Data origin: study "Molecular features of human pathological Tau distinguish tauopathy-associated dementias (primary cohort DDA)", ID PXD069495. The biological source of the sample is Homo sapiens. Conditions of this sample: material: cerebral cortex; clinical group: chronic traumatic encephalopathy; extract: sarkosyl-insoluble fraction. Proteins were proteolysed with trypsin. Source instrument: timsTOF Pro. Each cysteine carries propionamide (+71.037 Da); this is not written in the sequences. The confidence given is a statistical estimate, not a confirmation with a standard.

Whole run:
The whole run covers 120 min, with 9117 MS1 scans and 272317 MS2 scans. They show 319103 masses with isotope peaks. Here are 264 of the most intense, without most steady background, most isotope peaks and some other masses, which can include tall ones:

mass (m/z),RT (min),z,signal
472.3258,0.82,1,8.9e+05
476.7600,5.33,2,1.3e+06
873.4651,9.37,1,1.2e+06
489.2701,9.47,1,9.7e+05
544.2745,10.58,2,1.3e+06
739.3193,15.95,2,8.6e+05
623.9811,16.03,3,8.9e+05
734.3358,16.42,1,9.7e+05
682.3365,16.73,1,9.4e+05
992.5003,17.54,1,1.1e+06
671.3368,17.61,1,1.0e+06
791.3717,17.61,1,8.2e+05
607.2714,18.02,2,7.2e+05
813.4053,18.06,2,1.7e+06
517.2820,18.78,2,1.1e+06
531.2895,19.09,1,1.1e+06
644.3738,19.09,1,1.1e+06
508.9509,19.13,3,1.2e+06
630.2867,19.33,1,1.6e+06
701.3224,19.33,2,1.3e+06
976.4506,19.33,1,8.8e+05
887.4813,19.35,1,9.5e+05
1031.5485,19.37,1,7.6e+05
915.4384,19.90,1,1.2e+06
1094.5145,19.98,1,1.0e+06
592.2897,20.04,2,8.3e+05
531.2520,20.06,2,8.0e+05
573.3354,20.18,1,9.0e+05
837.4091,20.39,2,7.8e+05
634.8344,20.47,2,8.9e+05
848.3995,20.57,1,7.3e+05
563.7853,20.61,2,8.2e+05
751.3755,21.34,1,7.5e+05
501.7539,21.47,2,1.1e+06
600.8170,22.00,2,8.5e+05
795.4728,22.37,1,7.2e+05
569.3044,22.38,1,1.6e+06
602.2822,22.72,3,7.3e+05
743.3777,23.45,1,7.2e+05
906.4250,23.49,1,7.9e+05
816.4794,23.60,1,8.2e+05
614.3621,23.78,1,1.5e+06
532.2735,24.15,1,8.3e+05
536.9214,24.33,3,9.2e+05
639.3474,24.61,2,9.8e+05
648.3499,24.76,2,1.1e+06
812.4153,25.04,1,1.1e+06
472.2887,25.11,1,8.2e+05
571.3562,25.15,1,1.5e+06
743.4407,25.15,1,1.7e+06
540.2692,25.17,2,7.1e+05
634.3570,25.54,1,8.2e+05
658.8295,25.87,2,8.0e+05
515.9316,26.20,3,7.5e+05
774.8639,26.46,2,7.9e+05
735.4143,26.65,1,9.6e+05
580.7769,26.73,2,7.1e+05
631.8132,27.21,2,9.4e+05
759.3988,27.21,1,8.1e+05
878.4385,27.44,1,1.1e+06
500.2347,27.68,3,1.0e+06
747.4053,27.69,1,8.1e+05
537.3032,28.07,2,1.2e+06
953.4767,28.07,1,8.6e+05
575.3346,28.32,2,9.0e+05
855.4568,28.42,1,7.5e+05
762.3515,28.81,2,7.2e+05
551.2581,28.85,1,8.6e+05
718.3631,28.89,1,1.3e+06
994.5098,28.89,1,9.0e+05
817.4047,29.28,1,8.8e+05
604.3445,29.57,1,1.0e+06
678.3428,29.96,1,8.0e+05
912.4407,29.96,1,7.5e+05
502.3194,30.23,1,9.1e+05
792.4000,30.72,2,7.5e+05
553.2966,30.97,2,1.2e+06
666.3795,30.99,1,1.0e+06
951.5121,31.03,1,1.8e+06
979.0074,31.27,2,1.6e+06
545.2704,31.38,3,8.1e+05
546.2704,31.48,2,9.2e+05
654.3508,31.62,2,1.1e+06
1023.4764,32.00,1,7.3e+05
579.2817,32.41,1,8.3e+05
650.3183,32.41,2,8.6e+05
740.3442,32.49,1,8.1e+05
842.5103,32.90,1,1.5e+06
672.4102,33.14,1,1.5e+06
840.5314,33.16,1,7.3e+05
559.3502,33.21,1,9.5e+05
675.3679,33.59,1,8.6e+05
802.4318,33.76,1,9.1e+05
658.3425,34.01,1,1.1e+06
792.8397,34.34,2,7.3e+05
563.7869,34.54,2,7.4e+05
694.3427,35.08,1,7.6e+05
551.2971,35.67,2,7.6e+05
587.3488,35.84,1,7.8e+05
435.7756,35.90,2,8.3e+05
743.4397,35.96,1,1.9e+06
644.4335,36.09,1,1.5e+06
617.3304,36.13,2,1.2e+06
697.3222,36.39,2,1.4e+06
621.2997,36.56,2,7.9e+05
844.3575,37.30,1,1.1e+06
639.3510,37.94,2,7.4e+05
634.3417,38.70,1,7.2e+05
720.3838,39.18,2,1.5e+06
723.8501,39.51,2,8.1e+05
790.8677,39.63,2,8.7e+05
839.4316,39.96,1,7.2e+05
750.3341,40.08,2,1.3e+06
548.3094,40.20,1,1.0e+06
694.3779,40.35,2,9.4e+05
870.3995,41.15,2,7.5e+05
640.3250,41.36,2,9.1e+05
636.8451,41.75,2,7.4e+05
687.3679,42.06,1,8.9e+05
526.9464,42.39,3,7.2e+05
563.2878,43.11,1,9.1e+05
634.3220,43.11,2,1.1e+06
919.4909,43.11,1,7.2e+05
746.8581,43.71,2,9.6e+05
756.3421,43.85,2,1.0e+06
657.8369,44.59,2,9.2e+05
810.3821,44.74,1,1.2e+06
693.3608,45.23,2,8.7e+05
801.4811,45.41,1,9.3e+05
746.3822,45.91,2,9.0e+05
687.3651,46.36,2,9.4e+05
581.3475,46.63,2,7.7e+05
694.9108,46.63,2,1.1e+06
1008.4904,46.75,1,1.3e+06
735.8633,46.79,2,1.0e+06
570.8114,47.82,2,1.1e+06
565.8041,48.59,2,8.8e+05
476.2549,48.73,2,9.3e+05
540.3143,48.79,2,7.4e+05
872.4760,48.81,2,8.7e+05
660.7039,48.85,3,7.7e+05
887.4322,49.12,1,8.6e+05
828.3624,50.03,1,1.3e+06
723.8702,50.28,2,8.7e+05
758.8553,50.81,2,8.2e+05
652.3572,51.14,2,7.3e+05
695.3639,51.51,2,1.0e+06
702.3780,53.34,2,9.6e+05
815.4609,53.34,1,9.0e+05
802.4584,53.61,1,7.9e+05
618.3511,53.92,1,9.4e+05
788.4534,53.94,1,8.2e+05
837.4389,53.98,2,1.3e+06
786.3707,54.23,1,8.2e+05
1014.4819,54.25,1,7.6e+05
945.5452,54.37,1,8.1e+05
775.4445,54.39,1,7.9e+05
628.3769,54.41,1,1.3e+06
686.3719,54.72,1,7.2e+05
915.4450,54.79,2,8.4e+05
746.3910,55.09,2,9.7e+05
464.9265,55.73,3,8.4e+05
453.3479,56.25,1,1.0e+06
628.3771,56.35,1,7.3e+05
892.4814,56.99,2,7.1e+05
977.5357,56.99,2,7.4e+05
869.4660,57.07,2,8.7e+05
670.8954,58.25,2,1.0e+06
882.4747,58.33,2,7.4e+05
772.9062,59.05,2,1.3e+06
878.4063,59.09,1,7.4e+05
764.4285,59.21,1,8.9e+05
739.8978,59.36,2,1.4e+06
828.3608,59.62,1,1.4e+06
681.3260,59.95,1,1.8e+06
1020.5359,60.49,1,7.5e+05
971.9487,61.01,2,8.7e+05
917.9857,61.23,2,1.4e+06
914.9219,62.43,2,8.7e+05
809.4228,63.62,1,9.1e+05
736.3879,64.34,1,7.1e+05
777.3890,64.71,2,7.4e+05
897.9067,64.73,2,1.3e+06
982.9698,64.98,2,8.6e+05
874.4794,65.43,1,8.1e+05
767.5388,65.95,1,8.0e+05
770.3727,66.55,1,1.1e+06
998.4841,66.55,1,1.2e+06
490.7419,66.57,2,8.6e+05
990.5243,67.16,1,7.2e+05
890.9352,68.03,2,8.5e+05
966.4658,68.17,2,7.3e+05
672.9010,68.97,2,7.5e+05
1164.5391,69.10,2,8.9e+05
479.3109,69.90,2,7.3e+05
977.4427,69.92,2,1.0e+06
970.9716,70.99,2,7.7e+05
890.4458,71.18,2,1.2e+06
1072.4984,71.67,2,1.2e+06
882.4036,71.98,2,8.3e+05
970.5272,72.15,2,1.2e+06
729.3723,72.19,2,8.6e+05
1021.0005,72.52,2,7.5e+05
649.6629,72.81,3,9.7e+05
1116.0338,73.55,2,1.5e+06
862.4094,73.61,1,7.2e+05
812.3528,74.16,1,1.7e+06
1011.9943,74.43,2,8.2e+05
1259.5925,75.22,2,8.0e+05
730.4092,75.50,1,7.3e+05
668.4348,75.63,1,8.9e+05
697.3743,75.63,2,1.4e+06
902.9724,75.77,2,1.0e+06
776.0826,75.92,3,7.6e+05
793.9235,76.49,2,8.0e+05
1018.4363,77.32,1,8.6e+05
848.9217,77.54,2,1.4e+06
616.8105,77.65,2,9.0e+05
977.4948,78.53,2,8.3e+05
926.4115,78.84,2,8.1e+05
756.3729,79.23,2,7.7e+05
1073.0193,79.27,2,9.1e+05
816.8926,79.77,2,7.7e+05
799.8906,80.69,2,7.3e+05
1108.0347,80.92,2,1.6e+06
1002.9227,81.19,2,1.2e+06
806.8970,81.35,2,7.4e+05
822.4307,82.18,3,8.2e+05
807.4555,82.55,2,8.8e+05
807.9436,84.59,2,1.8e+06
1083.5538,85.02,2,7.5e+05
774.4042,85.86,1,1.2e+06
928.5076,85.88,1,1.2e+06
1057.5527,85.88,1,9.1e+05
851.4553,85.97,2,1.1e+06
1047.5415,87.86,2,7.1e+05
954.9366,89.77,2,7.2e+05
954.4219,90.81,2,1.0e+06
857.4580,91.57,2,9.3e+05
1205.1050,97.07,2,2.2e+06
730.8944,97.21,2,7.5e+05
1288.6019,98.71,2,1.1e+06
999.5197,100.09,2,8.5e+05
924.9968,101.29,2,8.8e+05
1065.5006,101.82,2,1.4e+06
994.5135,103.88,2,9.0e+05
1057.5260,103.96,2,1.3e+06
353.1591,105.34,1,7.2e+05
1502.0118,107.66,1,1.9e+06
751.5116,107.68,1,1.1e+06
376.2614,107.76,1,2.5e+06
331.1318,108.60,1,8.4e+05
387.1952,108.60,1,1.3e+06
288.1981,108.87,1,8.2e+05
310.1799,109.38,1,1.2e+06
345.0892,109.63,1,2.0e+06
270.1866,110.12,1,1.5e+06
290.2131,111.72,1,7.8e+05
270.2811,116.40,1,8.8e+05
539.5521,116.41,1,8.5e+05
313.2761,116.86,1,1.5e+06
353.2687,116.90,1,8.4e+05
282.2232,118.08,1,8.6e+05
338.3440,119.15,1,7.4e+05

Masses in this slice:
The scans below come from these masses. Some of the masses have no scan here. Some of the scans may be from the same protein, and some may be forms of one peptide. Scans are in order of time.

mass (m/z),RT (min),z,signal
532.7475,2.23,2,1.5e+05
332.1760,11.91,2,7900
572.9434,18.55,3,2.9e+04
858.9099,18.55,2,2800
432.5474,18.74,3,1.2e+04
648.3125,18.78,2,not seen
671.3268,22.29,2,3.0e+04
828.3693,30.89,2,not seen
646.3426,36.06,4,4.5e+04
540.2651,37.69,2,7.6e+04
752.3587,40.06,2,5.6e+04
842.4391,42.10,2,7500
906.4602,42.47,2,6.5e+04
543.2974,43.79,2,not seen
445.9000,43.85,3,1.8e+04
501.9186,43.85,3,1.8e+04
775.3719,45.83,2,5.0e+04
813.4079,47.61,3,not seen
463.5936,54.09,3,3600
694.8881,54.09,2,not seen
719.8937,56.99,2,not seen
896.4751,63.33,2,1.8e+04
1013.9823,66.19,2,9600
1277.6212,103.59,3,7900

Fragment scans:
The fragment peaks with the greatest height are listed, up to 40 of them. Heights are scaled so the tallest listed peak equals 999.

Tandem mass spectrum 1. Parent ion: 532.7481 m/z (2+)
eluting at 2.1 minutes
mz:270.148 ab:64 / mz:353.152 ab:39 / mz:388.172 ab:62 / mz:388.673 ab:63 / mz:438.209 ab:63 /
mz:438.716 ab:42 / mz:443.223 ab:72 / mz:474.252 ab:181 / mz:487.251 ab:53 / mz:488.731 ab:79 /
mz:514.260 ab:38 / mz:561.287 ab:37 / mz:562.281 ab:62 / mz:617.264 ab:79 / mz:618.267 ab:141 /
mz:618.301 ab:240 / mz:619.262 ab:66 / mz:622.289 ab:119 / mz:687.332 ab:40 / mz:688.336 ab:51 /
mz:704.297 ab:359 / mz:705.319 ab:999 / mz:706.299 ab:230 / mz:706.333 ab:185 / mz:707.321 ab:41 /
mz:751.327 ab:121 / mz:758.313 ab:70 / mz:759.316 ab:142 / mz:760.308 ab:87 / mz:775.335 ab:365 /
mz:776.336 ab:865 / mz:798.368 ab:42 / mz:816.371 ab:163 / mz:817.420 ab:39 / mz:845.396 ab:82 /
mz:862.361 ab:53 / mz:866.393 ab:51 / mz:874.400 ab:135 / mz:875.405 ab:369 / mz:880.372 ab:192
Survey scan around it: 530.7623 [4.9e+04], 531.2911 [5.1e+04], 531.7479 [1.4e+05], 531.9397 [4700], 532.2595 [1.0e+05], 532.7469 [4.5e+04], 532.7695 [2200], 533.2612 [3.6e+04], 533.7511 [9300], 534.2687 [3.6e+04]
Top hit: unknown

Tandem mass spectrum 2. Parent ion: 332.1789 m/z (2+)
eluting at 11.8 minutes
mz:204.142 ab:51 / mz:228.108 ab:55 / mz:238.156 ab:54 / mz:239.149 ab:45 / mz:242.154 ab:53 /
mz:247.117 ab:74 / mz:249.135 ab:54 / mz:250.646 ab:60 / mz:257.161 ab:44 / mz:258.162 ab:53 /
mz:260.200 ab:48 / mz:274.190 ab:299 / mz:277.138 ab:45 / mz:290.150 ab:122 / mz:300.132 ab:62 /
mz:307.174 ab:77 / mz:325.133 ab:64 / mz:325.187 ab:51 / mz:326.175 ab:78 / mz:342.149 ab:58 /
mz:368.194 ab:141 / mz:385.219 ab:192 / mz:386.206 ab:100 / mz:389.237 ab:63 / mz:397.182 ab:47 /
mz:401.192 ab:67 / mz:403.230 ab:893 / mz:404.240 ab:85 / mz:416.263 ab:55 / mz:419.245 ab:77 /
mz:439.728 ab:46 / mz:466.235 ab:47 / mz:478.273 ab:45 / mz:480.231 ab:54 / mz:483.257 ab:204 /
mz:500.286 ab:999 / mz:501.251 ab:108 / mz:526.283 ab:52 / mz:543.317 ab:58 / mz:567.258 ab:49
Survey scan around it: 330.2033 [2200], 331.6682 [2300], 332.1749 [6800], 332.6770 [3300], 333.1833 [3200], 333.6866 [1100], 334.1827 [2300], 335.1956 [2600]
Top hit: no peptide assigned

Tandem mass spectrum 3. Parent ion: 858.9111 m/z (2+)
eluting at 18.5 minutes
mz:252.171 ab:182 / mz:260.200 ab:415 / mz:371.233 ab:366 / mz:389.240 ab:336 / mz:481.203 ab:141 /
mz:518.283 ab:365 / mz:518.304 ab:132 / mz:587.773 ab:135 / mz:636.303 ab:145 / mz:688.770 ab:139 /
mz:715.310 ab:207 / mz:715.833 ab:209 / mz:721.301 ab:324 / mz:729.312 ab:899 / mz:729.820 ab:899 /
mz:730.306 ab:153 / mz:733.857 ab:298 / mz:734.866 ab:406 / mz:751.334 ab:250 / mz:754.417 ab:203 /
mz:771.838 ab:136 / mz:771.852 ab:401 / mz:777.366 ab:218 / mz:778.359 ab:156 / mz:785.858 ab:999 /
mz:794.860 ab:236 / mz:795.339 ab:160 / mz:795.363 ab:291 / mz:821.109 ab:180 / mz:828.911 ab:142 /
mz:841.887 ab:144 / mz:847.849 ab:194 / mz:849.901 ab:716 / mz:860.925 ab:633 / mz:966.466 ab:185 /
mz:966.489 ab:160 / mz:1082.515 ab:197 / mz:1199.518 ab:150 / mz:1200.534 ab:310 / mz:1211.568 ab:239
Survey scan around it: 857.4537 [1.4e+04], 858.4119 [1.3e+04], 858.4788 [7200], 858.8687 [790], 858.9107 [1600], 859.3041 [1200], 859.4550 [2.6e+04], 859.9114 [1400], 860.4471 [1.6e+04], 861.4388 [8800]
Top hit: YSQKEDRYEEEIK - 99%
Ion assignments:
- 260.200: y2
- 371.233: y3-H2O
- 389.240: y3
- 518.283: y4
- 636.303: b5
- 729.312: b11(2+)
- 729.820: b11(2+)+i
- 733.857: y11(2+)
- 751.334: b6
- 777.366: y12(2+)
- 785.858: b12(2+)
- 849.901: p-H2O(2+)
- 966.489: y7
- 1199.518: b9

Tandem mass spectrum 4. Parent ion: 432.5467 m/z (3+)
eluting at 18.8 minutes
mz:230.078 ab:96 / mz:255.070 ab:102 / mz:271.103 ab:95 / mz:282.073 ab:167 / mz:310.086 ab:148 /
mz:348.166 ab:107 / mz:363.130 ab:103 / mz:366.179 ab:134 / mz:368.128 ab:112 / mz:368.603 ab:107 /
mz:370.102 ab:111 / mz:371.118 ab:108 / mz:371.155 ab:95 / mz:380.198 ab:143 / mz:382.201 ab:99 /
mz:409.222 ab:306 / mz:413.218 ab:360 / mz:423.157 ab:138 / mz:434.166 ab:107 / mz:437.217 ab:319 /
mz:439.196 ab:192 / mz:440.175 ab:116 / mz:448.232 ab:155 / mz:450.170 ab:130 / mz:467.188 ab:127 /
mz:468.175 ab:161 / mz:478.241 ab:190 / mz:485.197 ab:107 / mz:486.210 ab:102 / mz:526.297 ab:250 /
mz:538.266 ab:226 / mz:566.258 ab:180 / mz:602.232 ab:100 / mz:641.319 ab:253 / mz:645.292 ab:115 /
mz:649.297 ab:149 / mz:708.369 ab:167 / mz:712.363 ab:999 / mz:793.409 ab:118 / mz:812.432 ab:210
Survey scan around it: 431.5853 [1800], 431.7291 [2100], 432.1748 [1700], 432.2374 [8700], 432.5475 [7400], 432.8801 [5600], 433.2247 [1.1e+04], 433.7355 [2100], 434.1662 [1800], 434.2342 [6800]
Top hit: VS(-h2o)SDNVADLHEK - 30%; or VSS(-h2o)DNVADLHEK - 30%; or VSSD(-h2o)NVADLHEK - 25%
Same sequence; the site is what is uncertain.
Ion assignments (first sequence):
- 348.166: y6-NH3(2+)
- 371.155: b4
- 413.218: y3
- 467.188: b5-H2O
- 468.175: b5-NH3
- 485.197: b5
- 526.297: y4
- 566.258: b6-H2O
- 641.319: y5
- 712.363: y6
- 793.409: y7-H2O

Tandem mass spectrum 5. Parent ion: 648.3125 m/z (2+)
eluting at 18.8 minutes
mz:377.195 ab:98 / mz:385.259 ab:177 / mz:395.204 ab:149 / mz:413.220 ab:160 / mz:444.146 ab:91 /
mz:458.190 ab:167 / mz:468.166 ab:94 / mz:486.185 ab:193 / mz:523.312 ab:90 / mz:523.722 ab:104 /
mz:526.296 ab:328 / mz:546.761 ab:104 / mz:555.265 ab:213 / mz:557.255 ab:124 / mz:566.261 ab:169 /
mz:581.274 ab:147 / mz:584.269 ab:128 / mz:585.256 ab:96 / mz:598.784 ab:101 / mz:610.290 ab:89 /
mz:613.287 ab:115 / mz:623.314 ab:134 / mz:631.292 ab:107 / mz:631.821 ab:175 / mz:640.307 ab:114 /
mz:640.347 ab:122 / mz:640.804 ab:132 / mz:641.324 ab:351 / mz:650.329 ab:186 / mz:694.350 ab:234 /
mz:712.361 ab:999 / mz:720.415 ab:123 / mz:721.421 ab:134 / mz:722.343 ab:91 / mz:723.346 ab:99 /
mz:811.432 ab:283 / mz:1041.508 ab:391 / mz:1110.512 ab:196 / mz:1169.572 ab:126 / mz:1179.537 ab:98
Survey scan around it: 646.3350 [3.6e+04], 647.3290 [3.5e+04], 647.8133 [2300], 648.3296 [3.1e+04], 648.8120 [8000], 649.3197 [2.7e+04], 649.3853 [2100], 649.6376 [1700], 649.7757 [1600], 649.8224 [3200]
Top hit: VSS(-h2o)DNVADLHEK - 45%; or VSSD(-h2o)NVADLHEK - 40%
Same sequence; the site is what is uncertain.
Ion assignments (first sequence):
- 395.204: y3-H2O
- 413.220: y3
- 468.166: b5-NH3
- 526.296: y4
- 546.761: y10-NH3(2+)
- 555.265: y10(2+)
- 566.261: b6-H2O
- 584.269: b6
- 598.784: y11(2+)
- 623.314: y5-H2O
- 641.324: y5
- 694.350: y6-H2O
- 712.361: y6
- 811.432: y7
- 1179.537: y11-NH3

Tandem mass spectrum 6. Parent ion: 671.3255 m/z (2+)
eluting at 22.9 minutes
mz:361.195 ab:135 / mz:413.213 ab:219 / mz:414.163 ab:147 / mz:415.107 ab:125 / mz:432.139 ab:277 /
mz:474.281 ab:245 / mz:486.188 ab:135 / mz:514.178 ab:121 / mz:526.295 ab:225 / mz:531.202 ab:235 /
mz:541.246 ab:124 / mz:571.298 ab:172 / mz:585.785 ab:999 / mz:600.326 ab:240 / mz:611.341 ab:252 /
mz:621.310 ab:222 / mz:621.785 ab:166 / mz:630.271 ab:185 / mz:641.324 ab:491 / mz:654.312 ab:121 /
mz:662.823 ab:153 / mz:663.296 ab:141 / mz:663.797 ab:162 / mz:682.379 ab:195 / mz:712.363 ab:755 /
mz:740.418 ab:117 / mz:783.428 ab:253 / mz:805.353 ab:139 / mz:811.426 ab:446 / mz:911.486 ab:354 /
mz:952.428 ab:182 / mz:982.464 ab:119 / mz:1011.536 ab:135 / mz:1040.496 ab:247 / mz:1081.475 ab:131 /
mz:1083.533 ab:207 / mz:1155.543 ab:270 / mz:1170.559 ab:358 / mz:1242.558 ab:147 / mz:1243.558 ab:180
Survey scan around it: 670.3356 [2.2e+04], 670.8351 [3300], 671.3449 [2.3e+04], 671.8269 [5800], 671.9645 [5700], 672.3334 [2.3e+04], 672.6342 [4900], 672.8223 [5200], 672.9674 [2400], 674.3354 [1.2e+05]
Top hit: VSS(fo)DNVADLHEK - 75%; or VS(fo)SDNVADLHEK - 15%
Same sequence; the site is what is uncertain.
Ion assignments (first sequence):
- 413.213: y3
- 514.178: b5-NH3
- 526.295: y4
- 531.202: b5
- 621.785: y11(2+)
- 630.271: b6
- 641.324: y5
- 712.363: y6
- 811.426: y7
- 1040.496: y9
- 1155.543: y10
- 1242.558: y11
- 1243.558: y11+i

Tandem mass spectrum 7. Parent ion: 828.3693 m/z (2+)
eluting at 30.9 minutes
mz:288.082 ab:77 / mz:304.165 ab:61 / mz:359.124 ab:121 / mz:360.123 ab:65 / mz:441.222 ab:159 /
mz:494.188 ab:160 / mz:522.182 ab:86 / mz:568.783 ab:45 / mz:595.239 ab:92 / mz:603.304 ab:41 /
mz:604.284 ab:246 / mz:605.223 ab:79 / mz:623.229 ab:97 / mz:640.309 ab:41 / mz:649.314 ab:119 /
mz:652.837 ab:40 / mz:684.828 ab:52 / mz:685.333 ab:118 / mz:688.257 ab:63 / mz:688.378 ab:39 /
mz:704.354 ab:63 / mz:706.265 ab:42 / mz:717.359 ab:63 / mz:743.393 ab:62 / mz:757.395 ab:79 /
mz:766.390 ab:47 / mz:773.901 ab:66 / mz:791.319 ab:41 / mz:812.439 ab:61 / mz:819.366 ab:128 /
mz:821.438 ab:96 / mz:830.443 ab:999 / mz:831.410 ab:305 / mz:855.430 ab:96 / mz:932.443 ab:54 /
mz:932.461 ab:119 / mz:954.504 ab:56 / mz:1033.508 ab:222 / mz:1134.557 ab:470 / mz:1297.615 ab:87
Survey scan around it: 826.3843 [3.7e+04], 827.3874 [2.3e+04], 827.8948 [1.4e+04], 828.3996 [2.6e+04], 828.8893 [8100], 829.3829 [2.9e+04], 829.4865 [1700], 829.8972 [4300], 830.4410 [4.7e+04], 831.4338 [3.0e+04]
Top hit: N(deam)GDAYTTTQVYHER - 95%
Ion assignments:
- 288.082: b3
- 304.165: y2
- 359.124: b4
- 441.222: y3
- 494.188: a5
- 522.182: b5
- 595.239: a6
- 604.284: y4
- 605.223: b6-H2O
- 623.229: b6
- 640.309: y10-H2O(2+)
- 649.314: y10(2+)
- 684.828: y11(2+)
- 685.333: y5-H2O
- 706.265: b7-H2O
- 819.366: p-H2O(2+)
- 831.410: y6
- 932.461: y7
- 1033.508: y8
- 1134.557: y9
- 1297.615: y10

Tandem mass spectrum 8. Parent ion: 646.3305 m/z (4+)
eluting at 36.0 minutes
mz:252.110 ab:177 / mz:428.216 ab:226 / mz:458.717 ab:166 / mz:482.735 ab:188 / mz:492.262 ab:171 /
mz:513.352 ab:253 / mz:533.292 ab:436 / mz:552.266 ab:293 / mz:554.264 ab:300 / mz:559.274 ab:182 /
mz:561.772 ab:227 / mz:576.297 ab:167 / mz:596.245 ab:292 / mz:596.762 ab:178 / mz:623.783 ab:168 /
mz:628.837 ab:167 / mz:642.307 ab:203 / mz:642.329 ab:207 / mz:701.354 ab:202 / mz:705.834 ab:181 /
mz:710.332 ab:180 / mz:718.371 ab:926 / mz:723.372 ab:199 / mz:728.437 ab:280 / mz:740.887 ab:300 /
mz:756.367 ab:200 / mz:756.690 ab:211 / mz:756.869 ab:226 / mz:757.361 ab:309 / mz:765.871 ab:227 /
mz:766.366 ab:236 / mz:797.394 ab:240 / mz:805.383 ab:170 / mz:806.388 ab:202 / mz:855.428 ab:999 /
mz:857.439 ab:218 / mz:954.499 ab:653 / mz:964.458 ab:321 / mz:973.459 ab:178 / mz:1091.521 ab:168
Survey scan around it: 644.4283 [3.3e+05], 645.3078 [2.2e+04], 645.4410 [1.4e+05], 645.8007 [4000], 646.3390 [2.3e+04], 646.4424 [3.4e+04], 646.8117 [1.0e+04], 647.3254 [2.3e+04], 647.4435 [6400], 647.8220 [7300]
Top hit: KSSSSVHLM(ox)EPQTTVVHNATDGIK - 90%
Ion assignments:
- 252.110: internal HN
- 428.216: y8(2+)
- 533.292: y5
- 559.274: b6-NH3
- 576.297: b6
- 705.834: b13-H2O(2+)
- 718.371: y7
- 740.887: y14(2+)
- 806.388: b15-NH3(2+)
- 855.428: y8
- 954.499: y9

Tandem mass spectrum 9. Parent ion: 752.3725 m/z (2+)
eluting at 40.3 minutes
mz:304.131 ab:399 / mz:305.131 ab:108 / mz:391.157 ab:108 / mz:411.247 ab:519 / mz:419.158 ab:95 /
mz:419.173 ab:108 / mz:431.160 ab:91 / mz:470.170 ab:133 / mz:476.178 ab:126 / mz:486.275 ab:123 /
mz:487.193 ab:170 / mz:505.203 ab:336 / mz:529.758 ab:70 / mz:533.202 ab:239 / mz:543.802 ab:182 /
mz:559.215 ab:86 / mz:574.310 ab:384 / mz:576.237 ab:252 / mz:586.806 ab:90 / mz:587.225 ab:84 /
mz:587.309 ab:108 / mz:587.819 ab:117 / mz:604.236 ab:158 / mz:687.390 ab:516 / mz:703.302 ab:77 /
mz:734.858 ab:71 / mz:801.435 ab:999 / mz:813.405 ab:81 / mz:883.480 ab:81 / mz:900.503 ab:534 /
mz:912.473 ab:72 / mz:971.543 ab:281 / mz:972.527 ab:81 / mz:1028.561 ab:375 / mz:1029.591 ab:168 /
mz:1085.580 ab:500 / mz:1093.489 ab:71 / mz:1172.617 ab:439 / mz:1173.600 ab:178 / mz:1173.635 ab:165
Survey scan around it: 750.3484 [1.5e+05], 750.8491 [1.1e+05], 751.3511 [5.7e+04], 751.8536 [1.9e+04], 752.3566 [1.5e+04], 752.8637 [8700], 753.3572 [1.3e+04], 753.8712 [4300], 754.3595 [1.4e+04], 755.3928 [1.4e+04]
Top hit: D(-h2o)AYSGGAVNLYHVR - 85%
Ion assignments:
- 304.131: a3
- 411.247: y3
- 419.158: b4
- 476.178: b5
- 486.275: y8(2+)
- 505.203: a6
- 533.202: b6
- 574.310: y4
- 576.237: a7
- 586.806: y11(2+)
- 587.309: y11(2+)+i
- 604.236: b7
- 687.390: y5
- 703.302: b8
- 801.435: y6
- 883.480: y7-NH3
- 900.503: y7
- 971.543: y8
- 1028.561: y9
- 1085.580: y10
- 1093.489: b11
- 1172.617: y11

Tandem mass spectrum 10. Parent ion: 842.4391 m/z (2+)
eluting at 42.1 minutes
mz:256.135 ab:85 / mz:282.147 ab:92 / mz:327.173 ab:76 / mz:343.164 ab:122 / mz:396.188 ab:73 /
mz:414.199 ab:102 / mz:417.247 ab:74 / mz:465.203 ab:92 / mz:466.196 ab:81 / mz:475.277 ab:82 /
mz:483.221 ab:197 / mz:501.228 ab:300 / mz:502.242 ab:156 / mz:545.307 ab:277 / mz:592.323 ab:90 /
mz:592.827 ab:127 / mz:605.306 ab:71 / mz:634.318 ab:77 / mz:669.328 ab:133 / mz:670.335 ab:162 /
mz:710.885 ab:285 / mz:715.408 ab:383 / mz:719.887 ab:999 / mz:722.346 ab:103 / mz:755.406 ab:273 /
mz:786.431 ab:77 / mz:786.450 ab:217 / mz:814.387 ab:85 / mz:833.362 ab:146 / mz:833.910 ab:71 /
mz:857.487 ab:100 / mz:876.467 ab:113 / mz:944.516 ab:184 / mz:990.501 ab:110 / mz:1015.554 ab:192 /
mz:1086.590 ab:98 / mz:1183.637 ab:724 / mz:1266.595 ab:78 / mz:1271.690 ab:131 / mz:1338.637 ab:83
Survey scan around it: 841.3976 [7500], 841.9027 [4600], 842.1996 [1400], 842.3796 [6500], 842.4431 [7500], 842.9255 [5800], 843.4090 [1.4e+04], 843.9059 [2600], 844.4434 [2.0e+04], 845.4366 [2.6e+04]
Top hit: SSAPASPAASAAGLAGQAAK - 99%
Ion assignments:
- 343.164: b4
- 396.188: b5-H2O
- 414.199: b5
- 417.247: y4
- 483.221: b6-H2O
- 501.228: b6
- 545.307: y6
- 592.323: y14(2+)
- 592.827: y14(2+)+i
- 669.328: b8
- 710.885: y17-H2O(2+)
- 715.408: y8
- 719.887: y17(2+)
- 722.346: b9-H2O
- 755.406: y18(2+)
- 786.450: y9
- 833.910: p-NH3(2+)
- 857.487: y10
- 944.516: y11
- 1015.554: y12
- 1086.590: y13
- 1183.637: y14

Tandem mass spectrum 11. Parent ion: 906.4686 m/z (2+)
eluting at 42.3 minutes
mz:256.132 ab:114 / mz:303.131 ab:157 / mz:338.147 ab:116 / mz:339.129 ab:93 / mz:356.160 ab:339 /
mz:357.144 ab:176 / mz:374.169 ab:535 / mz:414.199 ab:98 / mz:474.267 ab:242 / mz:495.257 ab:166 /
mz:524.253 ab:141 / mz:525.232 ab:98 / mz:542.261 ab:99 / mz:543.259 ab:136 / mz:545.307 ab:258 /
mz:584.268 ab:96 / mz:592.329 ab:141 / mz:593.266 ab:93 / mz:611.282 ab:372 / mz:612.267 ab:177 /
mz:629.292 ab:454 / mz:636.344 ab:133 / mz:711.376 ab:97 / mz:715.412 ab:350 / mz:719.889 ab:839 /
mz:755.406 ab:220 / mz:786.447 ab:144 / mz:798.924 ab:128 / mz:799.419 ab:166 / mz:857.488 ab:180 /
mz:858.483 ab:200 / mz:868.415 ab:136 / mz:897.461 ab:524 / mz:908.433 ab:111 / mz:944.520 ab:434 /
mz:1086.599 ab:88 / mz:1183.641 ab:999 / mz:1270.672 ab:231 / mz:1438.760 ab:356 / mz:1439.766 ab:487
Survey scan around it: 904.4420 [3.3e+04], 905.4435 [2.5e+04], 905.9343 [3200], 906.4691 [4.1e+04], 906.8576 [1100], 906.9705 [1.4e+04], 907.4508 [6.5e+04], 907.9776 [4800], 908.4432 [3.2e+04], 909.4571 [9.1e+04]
Compared with scan 10, this peptide measures about 128.06 Da heavier. Recurring here: that scan's y9, y10, y11, y13, y14, y14(2+), y17(2+) and y18(2+). Shifted by that mass: scan 10's b5 to 542.261 (b6 here), b6 to 629.292 (b7 here).
Top hit: QSSAPASPAASAAGLAGQAAK - 99%
Ion assignments:
- 256.132: internal SAP
- 303.131: b3
- 356.160: b4-H2O
- 357.144: b4-NH3
- 374.169: b4
- 474.267: y5
- 495.257: internal PASPAA
- 524.253: b6-H2O
- 525.232: b6-NH3
- 542.261: b6
- 545.307: y6
- 592.329: y14(2+)
- 611.282: b7-H2O
- 612.267: b7-NH3
- 629.292: b7
- 711.376: y17-NH3(2+)
- 715.412: y8
- 719.889: y17(2+)
- 755.406: y18(2+)
- 786.447: y9
- 798.924: y19(2+)
- 799.419: y19(2+)+i
- 857.488: y10
- 868.415: b10
- 897.461: p-H2O(2+)
- 944.520: y11
- 1086.599: y13
- 1183.641: y14
- 1270.672: y15
- 1438.760: y17
- 1439.766: y17+i

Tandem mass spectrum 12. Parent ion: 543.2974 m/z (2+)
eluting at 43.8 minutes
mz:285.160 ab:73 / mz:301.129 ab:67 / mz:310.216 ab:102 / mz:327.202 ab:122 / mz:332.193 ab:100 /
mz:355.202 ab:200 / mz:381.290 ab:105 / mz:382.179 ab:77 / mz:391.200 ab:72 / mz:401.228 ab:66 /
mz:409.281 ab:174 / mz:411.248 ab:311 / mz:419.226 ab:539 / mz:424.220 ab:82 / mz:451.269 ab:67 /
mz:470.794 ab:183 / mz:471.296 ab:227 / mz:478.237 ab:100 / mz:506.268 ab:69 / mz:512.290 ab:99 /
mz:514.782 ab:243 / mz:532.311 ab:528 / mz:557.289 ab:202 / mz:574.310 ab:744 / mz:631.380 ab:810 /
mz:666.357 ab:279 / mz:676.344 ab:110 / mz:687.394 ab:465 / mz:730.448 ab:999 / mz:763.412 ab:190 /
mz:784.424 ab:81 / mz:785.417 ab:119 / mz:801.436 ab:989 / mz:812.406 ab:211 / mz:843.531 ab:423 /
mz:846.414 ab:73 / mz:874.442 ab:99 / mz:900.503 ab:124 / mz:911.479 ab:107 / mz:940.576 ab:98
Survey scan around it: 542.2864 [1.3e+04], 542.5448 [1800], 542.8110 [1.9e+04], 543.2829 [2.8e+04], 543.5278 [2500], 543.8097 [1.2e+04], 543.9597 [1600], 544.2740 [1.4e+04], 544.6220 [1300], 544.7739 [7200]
Relative to scan 9, this peptide measures about 418.15 Da lighter. Recurring here: scan 9's y3, y4, y5, y6 and y7. Shifted by that mass: scan 9's b8 to 285.160 (b4 here).
Top hit: GGAVNLYHVR - 99%
Ion assignments:
- 285.160: b4
- 327.202: internal VNL
- 382.179: b5-NH3
- 391.200: internal NLY
- 401.228: y6(2+)
- 411.248: y3
- 506.268: y9-NH3(2+)
- 512.290: b6
- 514.782: y9(2+)
- 557.289: y4-NH3
- 574.310: y4
- 687.394: y5
- 784.424: y6-NH3
- 801.436: y6
- 812.406: b8
- 900.503: y7
- 911.479: b9

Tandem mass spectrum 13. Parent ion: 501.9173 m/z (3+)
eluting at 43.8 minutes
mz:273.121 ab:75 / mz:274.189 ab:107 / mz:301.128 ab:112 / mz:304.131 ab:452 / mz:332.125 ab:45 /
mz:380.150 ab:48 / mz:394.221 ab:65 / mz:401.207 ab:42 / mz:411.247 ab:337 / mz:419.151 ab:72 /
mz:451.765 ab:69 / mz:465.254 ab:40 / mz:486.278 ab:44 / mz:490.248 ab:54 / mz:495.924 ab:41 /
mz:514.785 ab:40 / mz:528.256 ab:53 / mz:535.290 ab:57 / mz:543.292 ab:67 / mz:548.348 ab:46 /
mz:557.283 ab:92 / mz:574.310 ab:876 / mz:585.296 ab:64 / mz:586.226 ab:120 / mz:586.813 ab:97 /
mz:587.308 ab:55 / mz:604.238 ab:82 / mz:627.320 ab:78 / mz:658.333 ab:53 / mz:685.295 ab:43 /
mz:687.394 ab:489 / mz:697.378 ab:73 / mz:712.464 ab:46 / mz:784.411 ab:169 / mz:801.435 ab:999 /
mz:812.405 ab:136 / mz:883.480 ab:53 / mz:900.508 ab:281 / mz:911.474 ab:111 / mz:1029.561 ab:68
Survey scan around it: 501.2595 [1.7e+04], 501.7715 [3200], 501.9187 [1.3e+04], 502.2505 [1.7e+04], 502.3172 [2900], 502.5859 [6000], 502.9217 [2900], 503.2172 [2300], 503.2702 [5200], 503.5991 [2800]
Same neutral mass as scan 9, in a different charge state, but 4 min later. Recurring here: scan 9's b7, y3, y4, y5, y6, y7, y8(2+) and y11(2+).
Top hit: D(-h2o)AYSGGAVNLYHVR - 85%
Ion assignments:
- 273.121: internal SGGA
- 274.189: y2
- 301.128: internal YH
- 304.131: a3
- 332.125: b3
- 394.221: y3-NH3
- 411.247: y3
- 419.151: b4
- 486.278: y8(2+)
- 514.785: y9(2+)
- 528.256: internal NLYH
- 543.292: y10(2+)
- 557.283: y4-NH3
- 574.310: y4
- 586.226: b7-H2O
- 586.813: y11(2+)
- 604.238: b7
- 685.295: b8-H2O
- 687.394: y5
- 784.411: y6-NH3
- 801.435: y6
- 883.480: y7-NH3
- 900.508: y7

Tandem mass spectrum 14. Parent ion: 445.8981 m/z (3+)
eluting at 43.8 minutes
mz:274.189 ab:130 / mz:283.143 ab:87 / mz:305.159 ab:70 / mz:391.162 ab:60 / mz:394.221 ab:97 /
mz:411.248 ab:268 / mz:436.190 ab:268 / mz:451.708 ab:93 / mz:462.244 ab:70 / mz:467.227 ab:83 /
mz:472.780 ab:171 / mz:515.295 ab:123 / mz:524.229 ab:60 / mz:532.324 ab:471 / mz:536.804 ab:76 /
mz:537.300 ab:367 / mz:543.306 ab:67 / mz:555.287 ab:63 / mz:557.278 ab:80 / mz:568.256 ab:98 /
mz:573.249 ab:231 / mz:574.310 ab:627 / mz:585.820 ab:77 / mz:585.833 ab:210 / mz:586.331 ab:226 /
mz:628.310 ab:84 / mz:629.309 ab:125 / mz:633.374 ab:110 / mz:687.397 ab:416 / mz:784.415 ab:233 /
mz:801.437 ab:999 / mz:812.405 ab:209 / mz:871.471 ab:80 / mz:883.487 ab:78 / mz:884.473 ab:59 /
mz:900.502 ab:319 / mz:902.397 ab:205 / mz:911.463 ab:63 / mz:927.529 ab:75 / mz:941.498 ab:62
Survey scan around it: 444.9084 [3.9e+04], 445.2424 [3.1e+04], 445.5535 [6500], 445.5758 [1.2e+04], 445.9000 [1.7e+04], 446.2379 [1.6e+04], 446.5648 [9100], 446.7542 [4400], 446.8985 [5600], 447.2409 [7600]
Compared with scan 12, the neutral mass is about 250.09 Da heavier. Recurring here: scan 12's y3, y4, y5, y6 and y7.
Top hit: YSGGAVNLYHVR - 99%
Ion assignments:
- 274.189: y2
- 394.221: y3-NH3
- 411.248: y3
- 436.190: b5
- 543.306: y10(2+)
- 557.278: y4-NH3
- 574.310: y4
- 687.397: y5
- 784.415: y6-NH3
- 801.437: y6
- 883.487: y7-NH3
- 900.502: y7

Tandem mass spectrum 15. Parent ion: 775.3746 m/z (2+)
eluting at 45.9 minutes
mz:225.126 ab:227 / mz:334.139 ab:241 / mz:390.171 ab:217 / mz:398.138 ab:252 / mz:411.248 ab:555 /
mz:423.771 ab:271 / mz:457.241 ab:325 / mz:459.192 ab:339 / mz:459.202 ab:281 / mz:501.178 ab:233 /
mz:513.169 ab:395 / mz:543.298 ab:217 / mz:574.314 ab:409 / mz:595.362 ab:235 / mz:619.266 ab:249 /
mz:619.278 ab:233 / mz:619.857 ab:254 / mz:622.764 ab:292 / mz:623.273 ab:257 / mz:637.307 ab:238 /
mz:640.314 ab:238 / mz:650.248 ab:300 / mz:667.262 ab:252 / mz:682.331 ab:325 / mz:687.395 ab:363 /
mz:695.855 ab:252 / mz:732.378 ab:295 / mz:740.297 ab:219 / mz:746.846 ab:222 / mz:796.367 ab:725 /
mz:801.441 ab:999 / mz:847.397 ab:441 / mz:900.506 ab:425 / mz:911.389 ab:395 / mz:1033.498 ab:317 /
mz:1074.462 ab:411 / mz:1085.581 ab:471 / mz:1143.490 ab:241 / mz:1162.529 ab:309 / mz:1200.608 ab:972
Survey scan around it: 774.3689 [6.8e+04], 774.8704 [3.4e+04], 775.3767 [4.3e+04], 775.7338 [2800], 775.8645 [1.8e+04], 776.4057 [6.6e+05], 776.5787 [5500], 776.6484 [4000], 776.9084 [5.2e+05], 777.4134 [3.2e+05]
Relative to scan 9, this peptide measures about 46.00 Da heavier. The peaks in common include that scan's y3, y4, y5, y6, y7 and y10. Moved by the same mass: that scan's b7 to 650.248.
Top hit: DAYS(fo)GGAVNLYHVR - 90%
Ion assignments:
- 411.248: y3
- 543.298: y10(2+)
- 574.314: y4
- 650.248: b7
- 682.331: y12(2+)
- 687.395: y5
- 801.441: y6
- 900.506: y7
- 1085.581: y10
- 1200.608: y11

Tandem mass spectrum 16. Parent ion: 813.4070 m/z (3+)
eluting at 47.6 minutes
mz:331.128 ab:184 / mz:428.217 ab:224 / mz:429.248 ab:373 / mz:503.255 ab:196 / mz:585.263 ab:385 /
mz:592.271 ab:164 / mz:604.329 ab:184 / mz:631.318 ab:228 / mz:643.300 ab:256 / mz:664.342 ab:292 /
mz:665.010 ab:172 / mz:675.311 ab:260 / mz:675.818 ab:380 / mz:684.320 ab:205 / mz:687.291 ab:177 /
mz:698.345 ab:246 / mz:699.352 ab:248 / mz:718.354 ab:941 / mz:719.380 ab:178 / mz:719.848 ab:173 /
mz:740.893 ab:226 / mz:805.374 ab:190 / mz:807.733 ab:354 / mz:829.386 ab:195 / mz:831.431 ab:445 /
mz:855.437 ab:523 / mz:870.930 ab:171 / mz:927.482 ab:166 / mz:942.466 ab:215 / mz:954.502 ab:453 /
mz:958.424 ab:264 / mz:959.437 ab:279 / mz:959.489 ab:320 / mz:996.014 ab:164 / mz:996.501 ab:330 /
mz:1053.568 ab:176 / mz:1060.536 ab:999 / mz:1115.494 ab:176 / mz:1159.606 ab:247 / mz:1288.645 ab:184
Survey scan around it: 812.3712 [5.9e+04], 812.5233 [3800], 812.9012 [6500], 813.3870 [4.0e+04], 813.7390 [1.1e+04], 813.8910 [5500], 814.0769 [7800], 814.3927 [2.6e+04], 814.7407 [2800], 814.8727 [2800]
Relative to scan 8, the neutral mass is about 144.09 Da lighter. The peaks in common include that scan's y8, y8(2+), y9 and y14(2+).
Top hit: SSSSVHLMEPQTTVVHNATDGIK - 90%
Ion assignments:
- 331.128: b4-H2O
- 428.217: y8(2+)
- 585.263: b6
- 592.271: b11(2+)
- 604.329: y6
- 684.320: b13-H2O(2+)
- 698.345: b7
- 740.893: y14(2+)
- 807.733: p-NH3(3+)
- 829.386: b8
- 855.437: y8
- 870.930: y16(2+)
- 927.482: y17(2+)
- 954.502: y9
- 958.424: b9
- 996.014: y18(2+)
- 1053.568: y10

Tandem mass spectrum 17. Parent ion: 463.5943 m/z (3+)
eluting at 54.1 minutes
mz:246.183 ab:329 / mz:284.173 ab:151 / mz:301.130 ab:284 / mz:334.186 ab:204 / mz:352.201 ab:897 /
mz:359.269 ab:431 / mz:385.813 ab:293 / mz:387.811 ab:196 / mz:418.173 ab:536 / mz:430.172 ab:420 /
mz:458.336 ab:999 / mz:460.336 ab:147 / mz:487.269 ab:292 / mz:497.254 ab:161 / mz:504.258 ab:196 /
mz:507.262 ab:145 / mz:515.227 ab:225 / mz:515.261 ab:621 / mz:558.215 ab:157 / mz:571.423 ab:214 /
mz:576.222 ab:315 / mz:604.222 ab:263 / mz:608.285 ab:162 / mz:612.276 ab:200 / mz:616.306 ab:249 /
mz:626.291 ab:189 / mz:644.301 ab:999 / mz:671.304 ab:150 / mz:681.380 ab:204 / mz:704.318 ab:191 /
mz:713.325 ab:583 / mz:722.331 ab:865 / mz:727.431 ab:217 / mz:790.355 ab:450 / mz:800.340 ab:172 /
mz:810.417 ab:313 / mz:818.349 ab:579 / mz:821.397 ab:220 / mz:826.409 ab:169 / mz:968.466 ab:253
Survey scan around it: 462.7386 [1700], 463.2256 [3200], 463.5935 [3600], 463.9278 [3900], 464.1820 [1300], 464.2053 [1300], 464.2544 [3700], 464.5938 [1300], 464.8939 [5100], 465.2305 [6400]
Top hit: TLHYECIVLVK - 99%
Ion assignments:
- 246.183: y2
- 301.130: internal HY
- 334.186: b3-H2O
- 352.201: b3
- 359.269: y3
- 430.172: internal HYE
- 458.336: y4
- 487.269: a4
- 497.254: b4-H2O
- 515.261: b4
- 571.423: y5
- 604.222: internal HYEC
- 626.291: b5-H2O
- 644.301: b5
- 790.355: a6
- 800.340: b6-H2O
- 818.349: b6

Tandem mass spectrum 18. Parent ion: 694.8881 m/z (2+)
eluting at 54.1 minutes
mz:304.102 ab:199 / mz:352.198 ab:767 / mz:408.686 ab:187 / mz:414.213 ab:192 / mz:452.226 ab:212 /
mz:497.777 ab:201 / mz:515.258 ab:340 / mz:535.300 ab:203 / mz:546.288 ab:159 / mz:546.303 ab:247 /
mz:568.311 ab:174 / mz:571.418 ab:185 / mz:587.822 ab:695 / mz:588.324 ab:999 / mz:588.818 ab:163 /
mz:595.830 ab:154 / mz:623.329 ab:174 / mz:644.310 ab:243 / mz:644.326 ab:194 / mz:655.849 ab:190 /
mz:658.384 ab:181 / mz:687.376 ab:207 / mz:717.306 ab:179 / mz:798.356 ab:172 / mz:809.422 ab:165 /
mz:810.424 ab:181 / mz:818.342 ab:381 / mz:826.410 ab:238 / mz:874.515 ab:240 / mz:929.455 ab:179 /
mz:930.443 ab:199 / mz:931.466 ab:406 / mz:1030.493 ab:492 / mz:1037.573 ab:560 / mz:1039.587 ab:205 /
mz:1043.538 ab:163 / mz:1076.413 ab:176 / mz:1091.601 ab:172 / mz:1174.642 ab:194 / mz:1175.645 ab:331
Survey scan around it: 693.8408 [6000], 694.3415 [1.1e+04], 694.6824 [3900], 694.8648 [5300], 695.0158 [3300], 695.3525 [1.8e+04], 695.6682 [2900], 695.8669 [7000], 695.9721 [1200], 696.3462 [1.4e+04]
Same neutral mass as scan 17, at another charge and at about the same time. Shared peaks include scan 17's b3, b4, b5, b6 and y5.
Top hit: TLHYECIVLVK - 99%
Ion assignments:
- 352.198: b3
- 414.213: internal LHY
- 515.258: b4
- 571.418: y5
- 587.822: y9(2+)
- 588.324: y9(2+)+i
- 644.310: b5
- 818.342: b6
- 874.515: y7
- 1030.493: b8
- 1037.573: y8
- 1174.642: y9

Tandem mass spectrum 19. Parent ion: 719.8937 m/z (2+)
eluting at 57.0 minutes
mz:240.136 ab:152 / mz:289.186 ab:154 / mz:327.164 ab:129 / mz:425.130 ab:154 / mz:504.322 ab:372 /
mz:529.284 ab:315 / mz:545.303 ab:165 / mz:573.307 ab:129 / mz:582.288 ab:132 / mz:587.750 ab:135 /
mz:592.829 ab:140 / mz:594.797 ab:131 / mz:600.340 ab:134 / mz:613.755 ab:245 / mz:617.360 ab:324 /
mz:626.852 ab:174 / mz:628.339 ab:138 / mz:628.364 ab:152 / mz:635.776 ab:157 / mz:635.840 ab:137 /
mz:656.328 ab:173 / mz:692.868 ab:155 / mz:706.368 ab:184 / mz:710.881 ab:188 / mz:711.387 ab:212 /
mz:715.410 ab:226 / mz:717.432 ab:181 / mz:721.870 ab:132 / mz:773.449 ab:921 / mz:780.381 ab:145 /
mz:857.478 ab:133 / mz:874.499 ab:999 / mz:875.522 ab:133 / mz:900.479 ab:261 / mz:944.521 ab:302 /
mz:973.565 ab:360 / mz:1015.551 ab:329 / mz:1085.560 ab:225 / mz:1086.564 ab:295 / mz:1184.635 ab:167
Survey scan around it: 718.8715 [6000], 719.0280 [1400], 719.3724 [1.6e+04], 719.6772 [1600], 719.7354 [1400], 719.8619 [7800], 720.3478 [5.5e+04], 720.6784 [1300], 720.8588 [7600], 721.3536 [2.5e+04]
Compared with scan 10, the neutral mass is about 245.09 Da lighter. Recurring here: that scan's y6, y8, y10, y11 and y12.
Top hit: PASPAASAAGLAGQAAK - 85%
Ion assignments:
- 289.186: y3
- 545.303: y6
- 582.288: b7
- 635.840: y15(2+)
- 710.881: p-H2O(2+)
- 711.387: p-H2O(2+)+i
- 715.410: y8
- 857.478: y10
- 944.521: y11
- 1015.551: y12

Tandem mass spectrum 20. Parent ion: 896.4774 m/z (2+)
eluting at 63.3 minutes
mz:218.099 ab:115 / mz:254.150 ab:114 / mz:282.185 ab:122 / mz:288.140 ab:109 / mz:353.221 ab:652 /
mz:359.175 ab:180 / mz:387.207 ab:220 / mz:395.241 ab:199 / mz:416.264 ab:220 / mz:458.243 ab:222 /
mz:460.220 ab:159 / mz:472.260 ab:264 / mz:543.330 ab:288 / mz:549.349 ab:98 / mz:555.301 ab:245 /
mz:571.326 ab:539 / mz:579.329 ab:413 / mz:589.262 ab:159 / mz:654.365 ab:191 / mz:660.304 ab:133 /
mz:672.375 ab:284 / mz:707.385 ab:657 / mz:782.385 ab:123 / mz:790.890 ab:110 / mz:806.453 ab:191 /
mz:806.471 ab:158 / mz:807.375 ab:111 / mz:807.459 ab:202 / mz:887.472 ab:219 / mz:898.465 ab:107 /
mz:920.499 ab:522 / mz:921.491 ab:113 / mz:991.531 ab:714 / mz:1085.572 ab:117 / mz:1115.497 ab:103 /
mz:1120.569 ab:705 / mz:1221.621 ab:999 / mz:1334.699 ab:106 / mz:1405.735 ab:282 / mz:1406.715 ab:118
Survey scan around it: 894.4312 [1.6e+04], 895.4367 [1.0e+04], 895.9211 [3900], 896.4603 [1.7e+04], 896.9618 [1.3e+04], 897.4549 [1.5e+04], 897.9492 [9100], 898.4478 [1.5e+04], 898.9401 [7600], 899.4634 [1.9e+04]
Top hit: VLCALTEANVQYAAVR - 99%
Ion assignments:
- 288.140: internal LC
- 359.175: internal LCA
- 387.207: b3
- 416.264: y4
- 458.243: b4
- 460.220: internal CALT
- 472.260: internal LCAL
- 543.330: a5
- 571.326: b5
- 579.329: y5
- 654.365: b6-H2O
- 672.375: b6
- 707.385: y6
- 806.453: y7
- 887.472: p-H2O(2+)
- 920.499: y8
- 991.531: y9
- 1085.572: b10
- 1120.569: y10
- 1221.621: y11
- 1334.699: y12
- 1405.735: y13

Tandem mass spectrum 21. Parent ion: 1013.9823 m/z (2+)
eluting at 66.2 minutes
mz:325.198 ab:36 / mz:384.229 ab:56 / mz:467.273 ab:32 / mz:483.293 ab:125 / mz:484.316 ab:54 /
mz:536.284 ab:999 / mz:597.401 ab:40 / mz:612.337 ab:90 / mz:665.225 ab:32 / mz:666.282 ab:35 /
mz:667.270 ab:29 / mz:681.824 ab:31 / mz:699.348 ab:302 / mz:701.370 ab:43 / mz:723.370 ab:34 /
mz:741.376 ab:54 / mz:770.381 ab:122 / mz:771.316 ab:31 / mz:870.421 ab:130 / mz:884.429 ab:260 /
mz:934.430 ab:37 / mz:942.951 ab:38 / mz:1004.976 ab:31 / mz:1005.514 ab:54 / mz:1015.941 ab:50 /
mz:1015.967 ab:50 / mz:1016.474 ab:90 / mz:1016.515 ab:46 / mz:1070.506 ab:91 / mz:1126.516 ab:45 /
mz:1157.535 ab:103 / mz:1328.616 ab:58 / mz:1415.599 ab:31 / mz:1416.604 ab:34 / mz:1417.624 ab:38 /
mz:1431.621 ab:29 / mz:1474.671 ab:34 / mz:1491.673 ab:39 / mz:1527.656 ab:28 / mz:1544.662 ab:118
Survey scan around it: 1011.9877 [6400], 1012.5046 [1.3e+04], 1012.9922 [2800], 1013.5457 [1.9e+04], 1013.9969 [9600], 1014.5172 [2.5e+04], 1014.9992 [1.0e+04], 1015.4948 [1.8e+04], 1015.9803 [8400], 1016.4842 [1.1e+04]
Top hit: AALQVEEESWNAYPYTR - 99%
Ion assignments:
- 384.229: b4
- 483.293: b5
- 536.284: y4
- 612.337: b6
- 699.348: y5
- 723.370: b7-H2O
- 741.376: b7
- 770.381: y6
- 870.421: b8
- 884.429: y7
- 934.430: y15-NH3(2+)
- 942.951: y15(2+)
- 1004.976: p-H2O(2+)
- 1070.506: y8
- 1126.516: b10-NH3
- 1157.535: y9
- 1328.616: b12
- 1474.671: b13-NH3
- 1491.673: b13
- 1527.656: y12-NH3
- 1544.662: y12

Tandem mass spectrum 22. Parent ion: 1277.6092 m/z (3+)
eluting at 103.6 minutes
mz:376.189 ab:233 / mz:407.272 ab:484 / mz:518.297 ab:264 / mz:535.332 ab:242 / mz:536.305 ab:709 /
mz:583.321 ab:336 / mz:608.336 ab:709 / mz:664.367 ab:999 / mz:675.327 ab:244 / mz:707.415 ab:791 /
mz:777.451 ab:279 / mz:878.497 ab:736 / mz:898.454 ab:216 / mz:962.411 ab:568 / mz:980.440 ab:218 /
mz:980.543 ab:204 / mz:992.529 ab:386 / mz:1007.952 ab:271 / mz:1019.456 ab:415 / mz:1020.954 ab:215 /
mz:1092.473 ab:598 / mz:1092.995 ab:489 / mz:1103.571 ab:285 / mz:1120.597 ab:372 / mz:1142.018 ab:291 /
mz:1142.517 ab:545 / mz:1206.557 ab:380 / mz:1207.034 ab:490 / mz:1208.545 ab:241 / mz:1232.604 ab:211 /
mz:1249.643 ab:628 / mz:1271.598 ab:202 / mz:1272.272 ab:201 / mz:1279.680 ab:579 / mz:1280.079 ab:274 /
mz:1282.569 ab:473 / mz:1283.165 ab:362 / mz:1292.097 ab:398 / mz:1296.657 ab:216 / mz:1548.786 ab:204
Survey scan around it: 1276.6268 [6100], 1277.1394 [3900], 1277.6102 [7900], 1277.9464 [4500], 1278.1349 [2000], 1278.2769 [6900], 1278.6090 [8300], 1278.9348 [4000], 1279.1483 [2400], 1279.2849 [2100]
Top hit: ATPPQIVN(deam)GDQYCGDYELFVEAVEQNTLQEFLK - 70%
Ion assignments:
- 376.189: internal FVE
- 518.297: y4-H2O
- 536.305: y4
- 608.336: b6
- 664.367: y5
- 707.415: b7
- 777.451: y6
- 878.497: y7
- 992.529: y8
- 1103.571: y9-NH3
- 1120.597: y9
- 1232.604: y10-NH3
- 1249.643: y10
- 1271.598: p-H2O(3+)
- 1548.786: y13

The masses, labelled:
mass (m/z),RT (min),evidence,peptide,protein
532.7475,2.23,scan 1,unknown,-
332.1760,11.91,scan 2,unknown,-
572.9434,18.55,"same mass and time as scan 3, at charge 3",YSQKEDRYEEEIK,TPM1
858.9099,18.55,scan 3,YSQKEDRYEEEIK,TPM1
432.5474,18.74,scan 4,VS(-h2o)SDNVADLHEK (site uncertain),PSMB5
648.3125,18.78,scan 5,VSS(-h2o)DNVADLHEK (site uncertain),PSMB5
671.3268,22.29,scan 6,VSS(fo)DNVADLHEK (site uncertain),PSMB5
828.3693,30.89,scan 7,N(deam)GDAYTTTQVYHER,TMEM151A (or a close relative)
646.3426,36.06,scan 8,KSSSSVHLM(ox)EPQTTVVHNATDGIK,CAMK2G
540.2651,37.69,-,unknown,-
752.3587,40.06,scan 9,D(-h2o)AYSGGAVNLYHVR,PSMB5
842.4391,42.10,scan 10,SSAPASPAASAAGLAGQAAK,CAMK2G (or a close relative)
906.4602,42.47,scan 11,QSSAPASPAASAAGLAGQAAK,CAMK2G (or a close relative)
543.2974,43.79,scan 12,GGAVNLYHVR,PSMB5
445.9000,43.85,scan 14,YSGGAVNLYHVR,PSMB5
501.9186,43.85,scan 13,D(-h2o)AYSGGAVNLYHVR,PSMB5
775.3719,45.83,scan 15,DAYS(fo)GGAVNLYHVR,PSMB5
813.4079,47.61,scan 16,SSSSVHLMEPQTTVVHNATDGIK,CAMK2G
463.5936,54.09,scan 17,TLHYECIVLVK,NUDT5
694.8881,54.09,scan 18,TLHYECIVLVK,NUDT5
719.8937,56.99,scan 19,PASPAASAAGLAGQAAK,CAMK2G (or a close relative)
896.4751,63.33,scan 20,VLCALTEANVQYAAVR,PTPN23
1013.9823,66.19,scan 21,AALQVEEESWNAYPYTR,PITPNM1
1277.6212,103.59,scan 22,ATPPQIVN(deam)GDQYCGDYELFVEAVEQNTLQEFLK (uncertain),"SH3BGRL3, if the peptide is right"

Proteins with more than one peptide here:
- Scans 4, 5, 6, 9, 12, 13, 14 and 15: 4 peptides of Proteasome subunit beta type-5 (PSMB5, P28074). These scans cover residues 226-239 and 246-257 of its 263 residues.
- Scans 8, 10, 11, 16 and 19: 5 peptides of Isoform 5 of Calcium/calmodulin-dependent protein kinase type II subunit gamma (CAMK2G, Q13555-5). These scans cover residues 319-339 and 354-377 of its 527 residues. 3 of the peptides could also come from a close relative.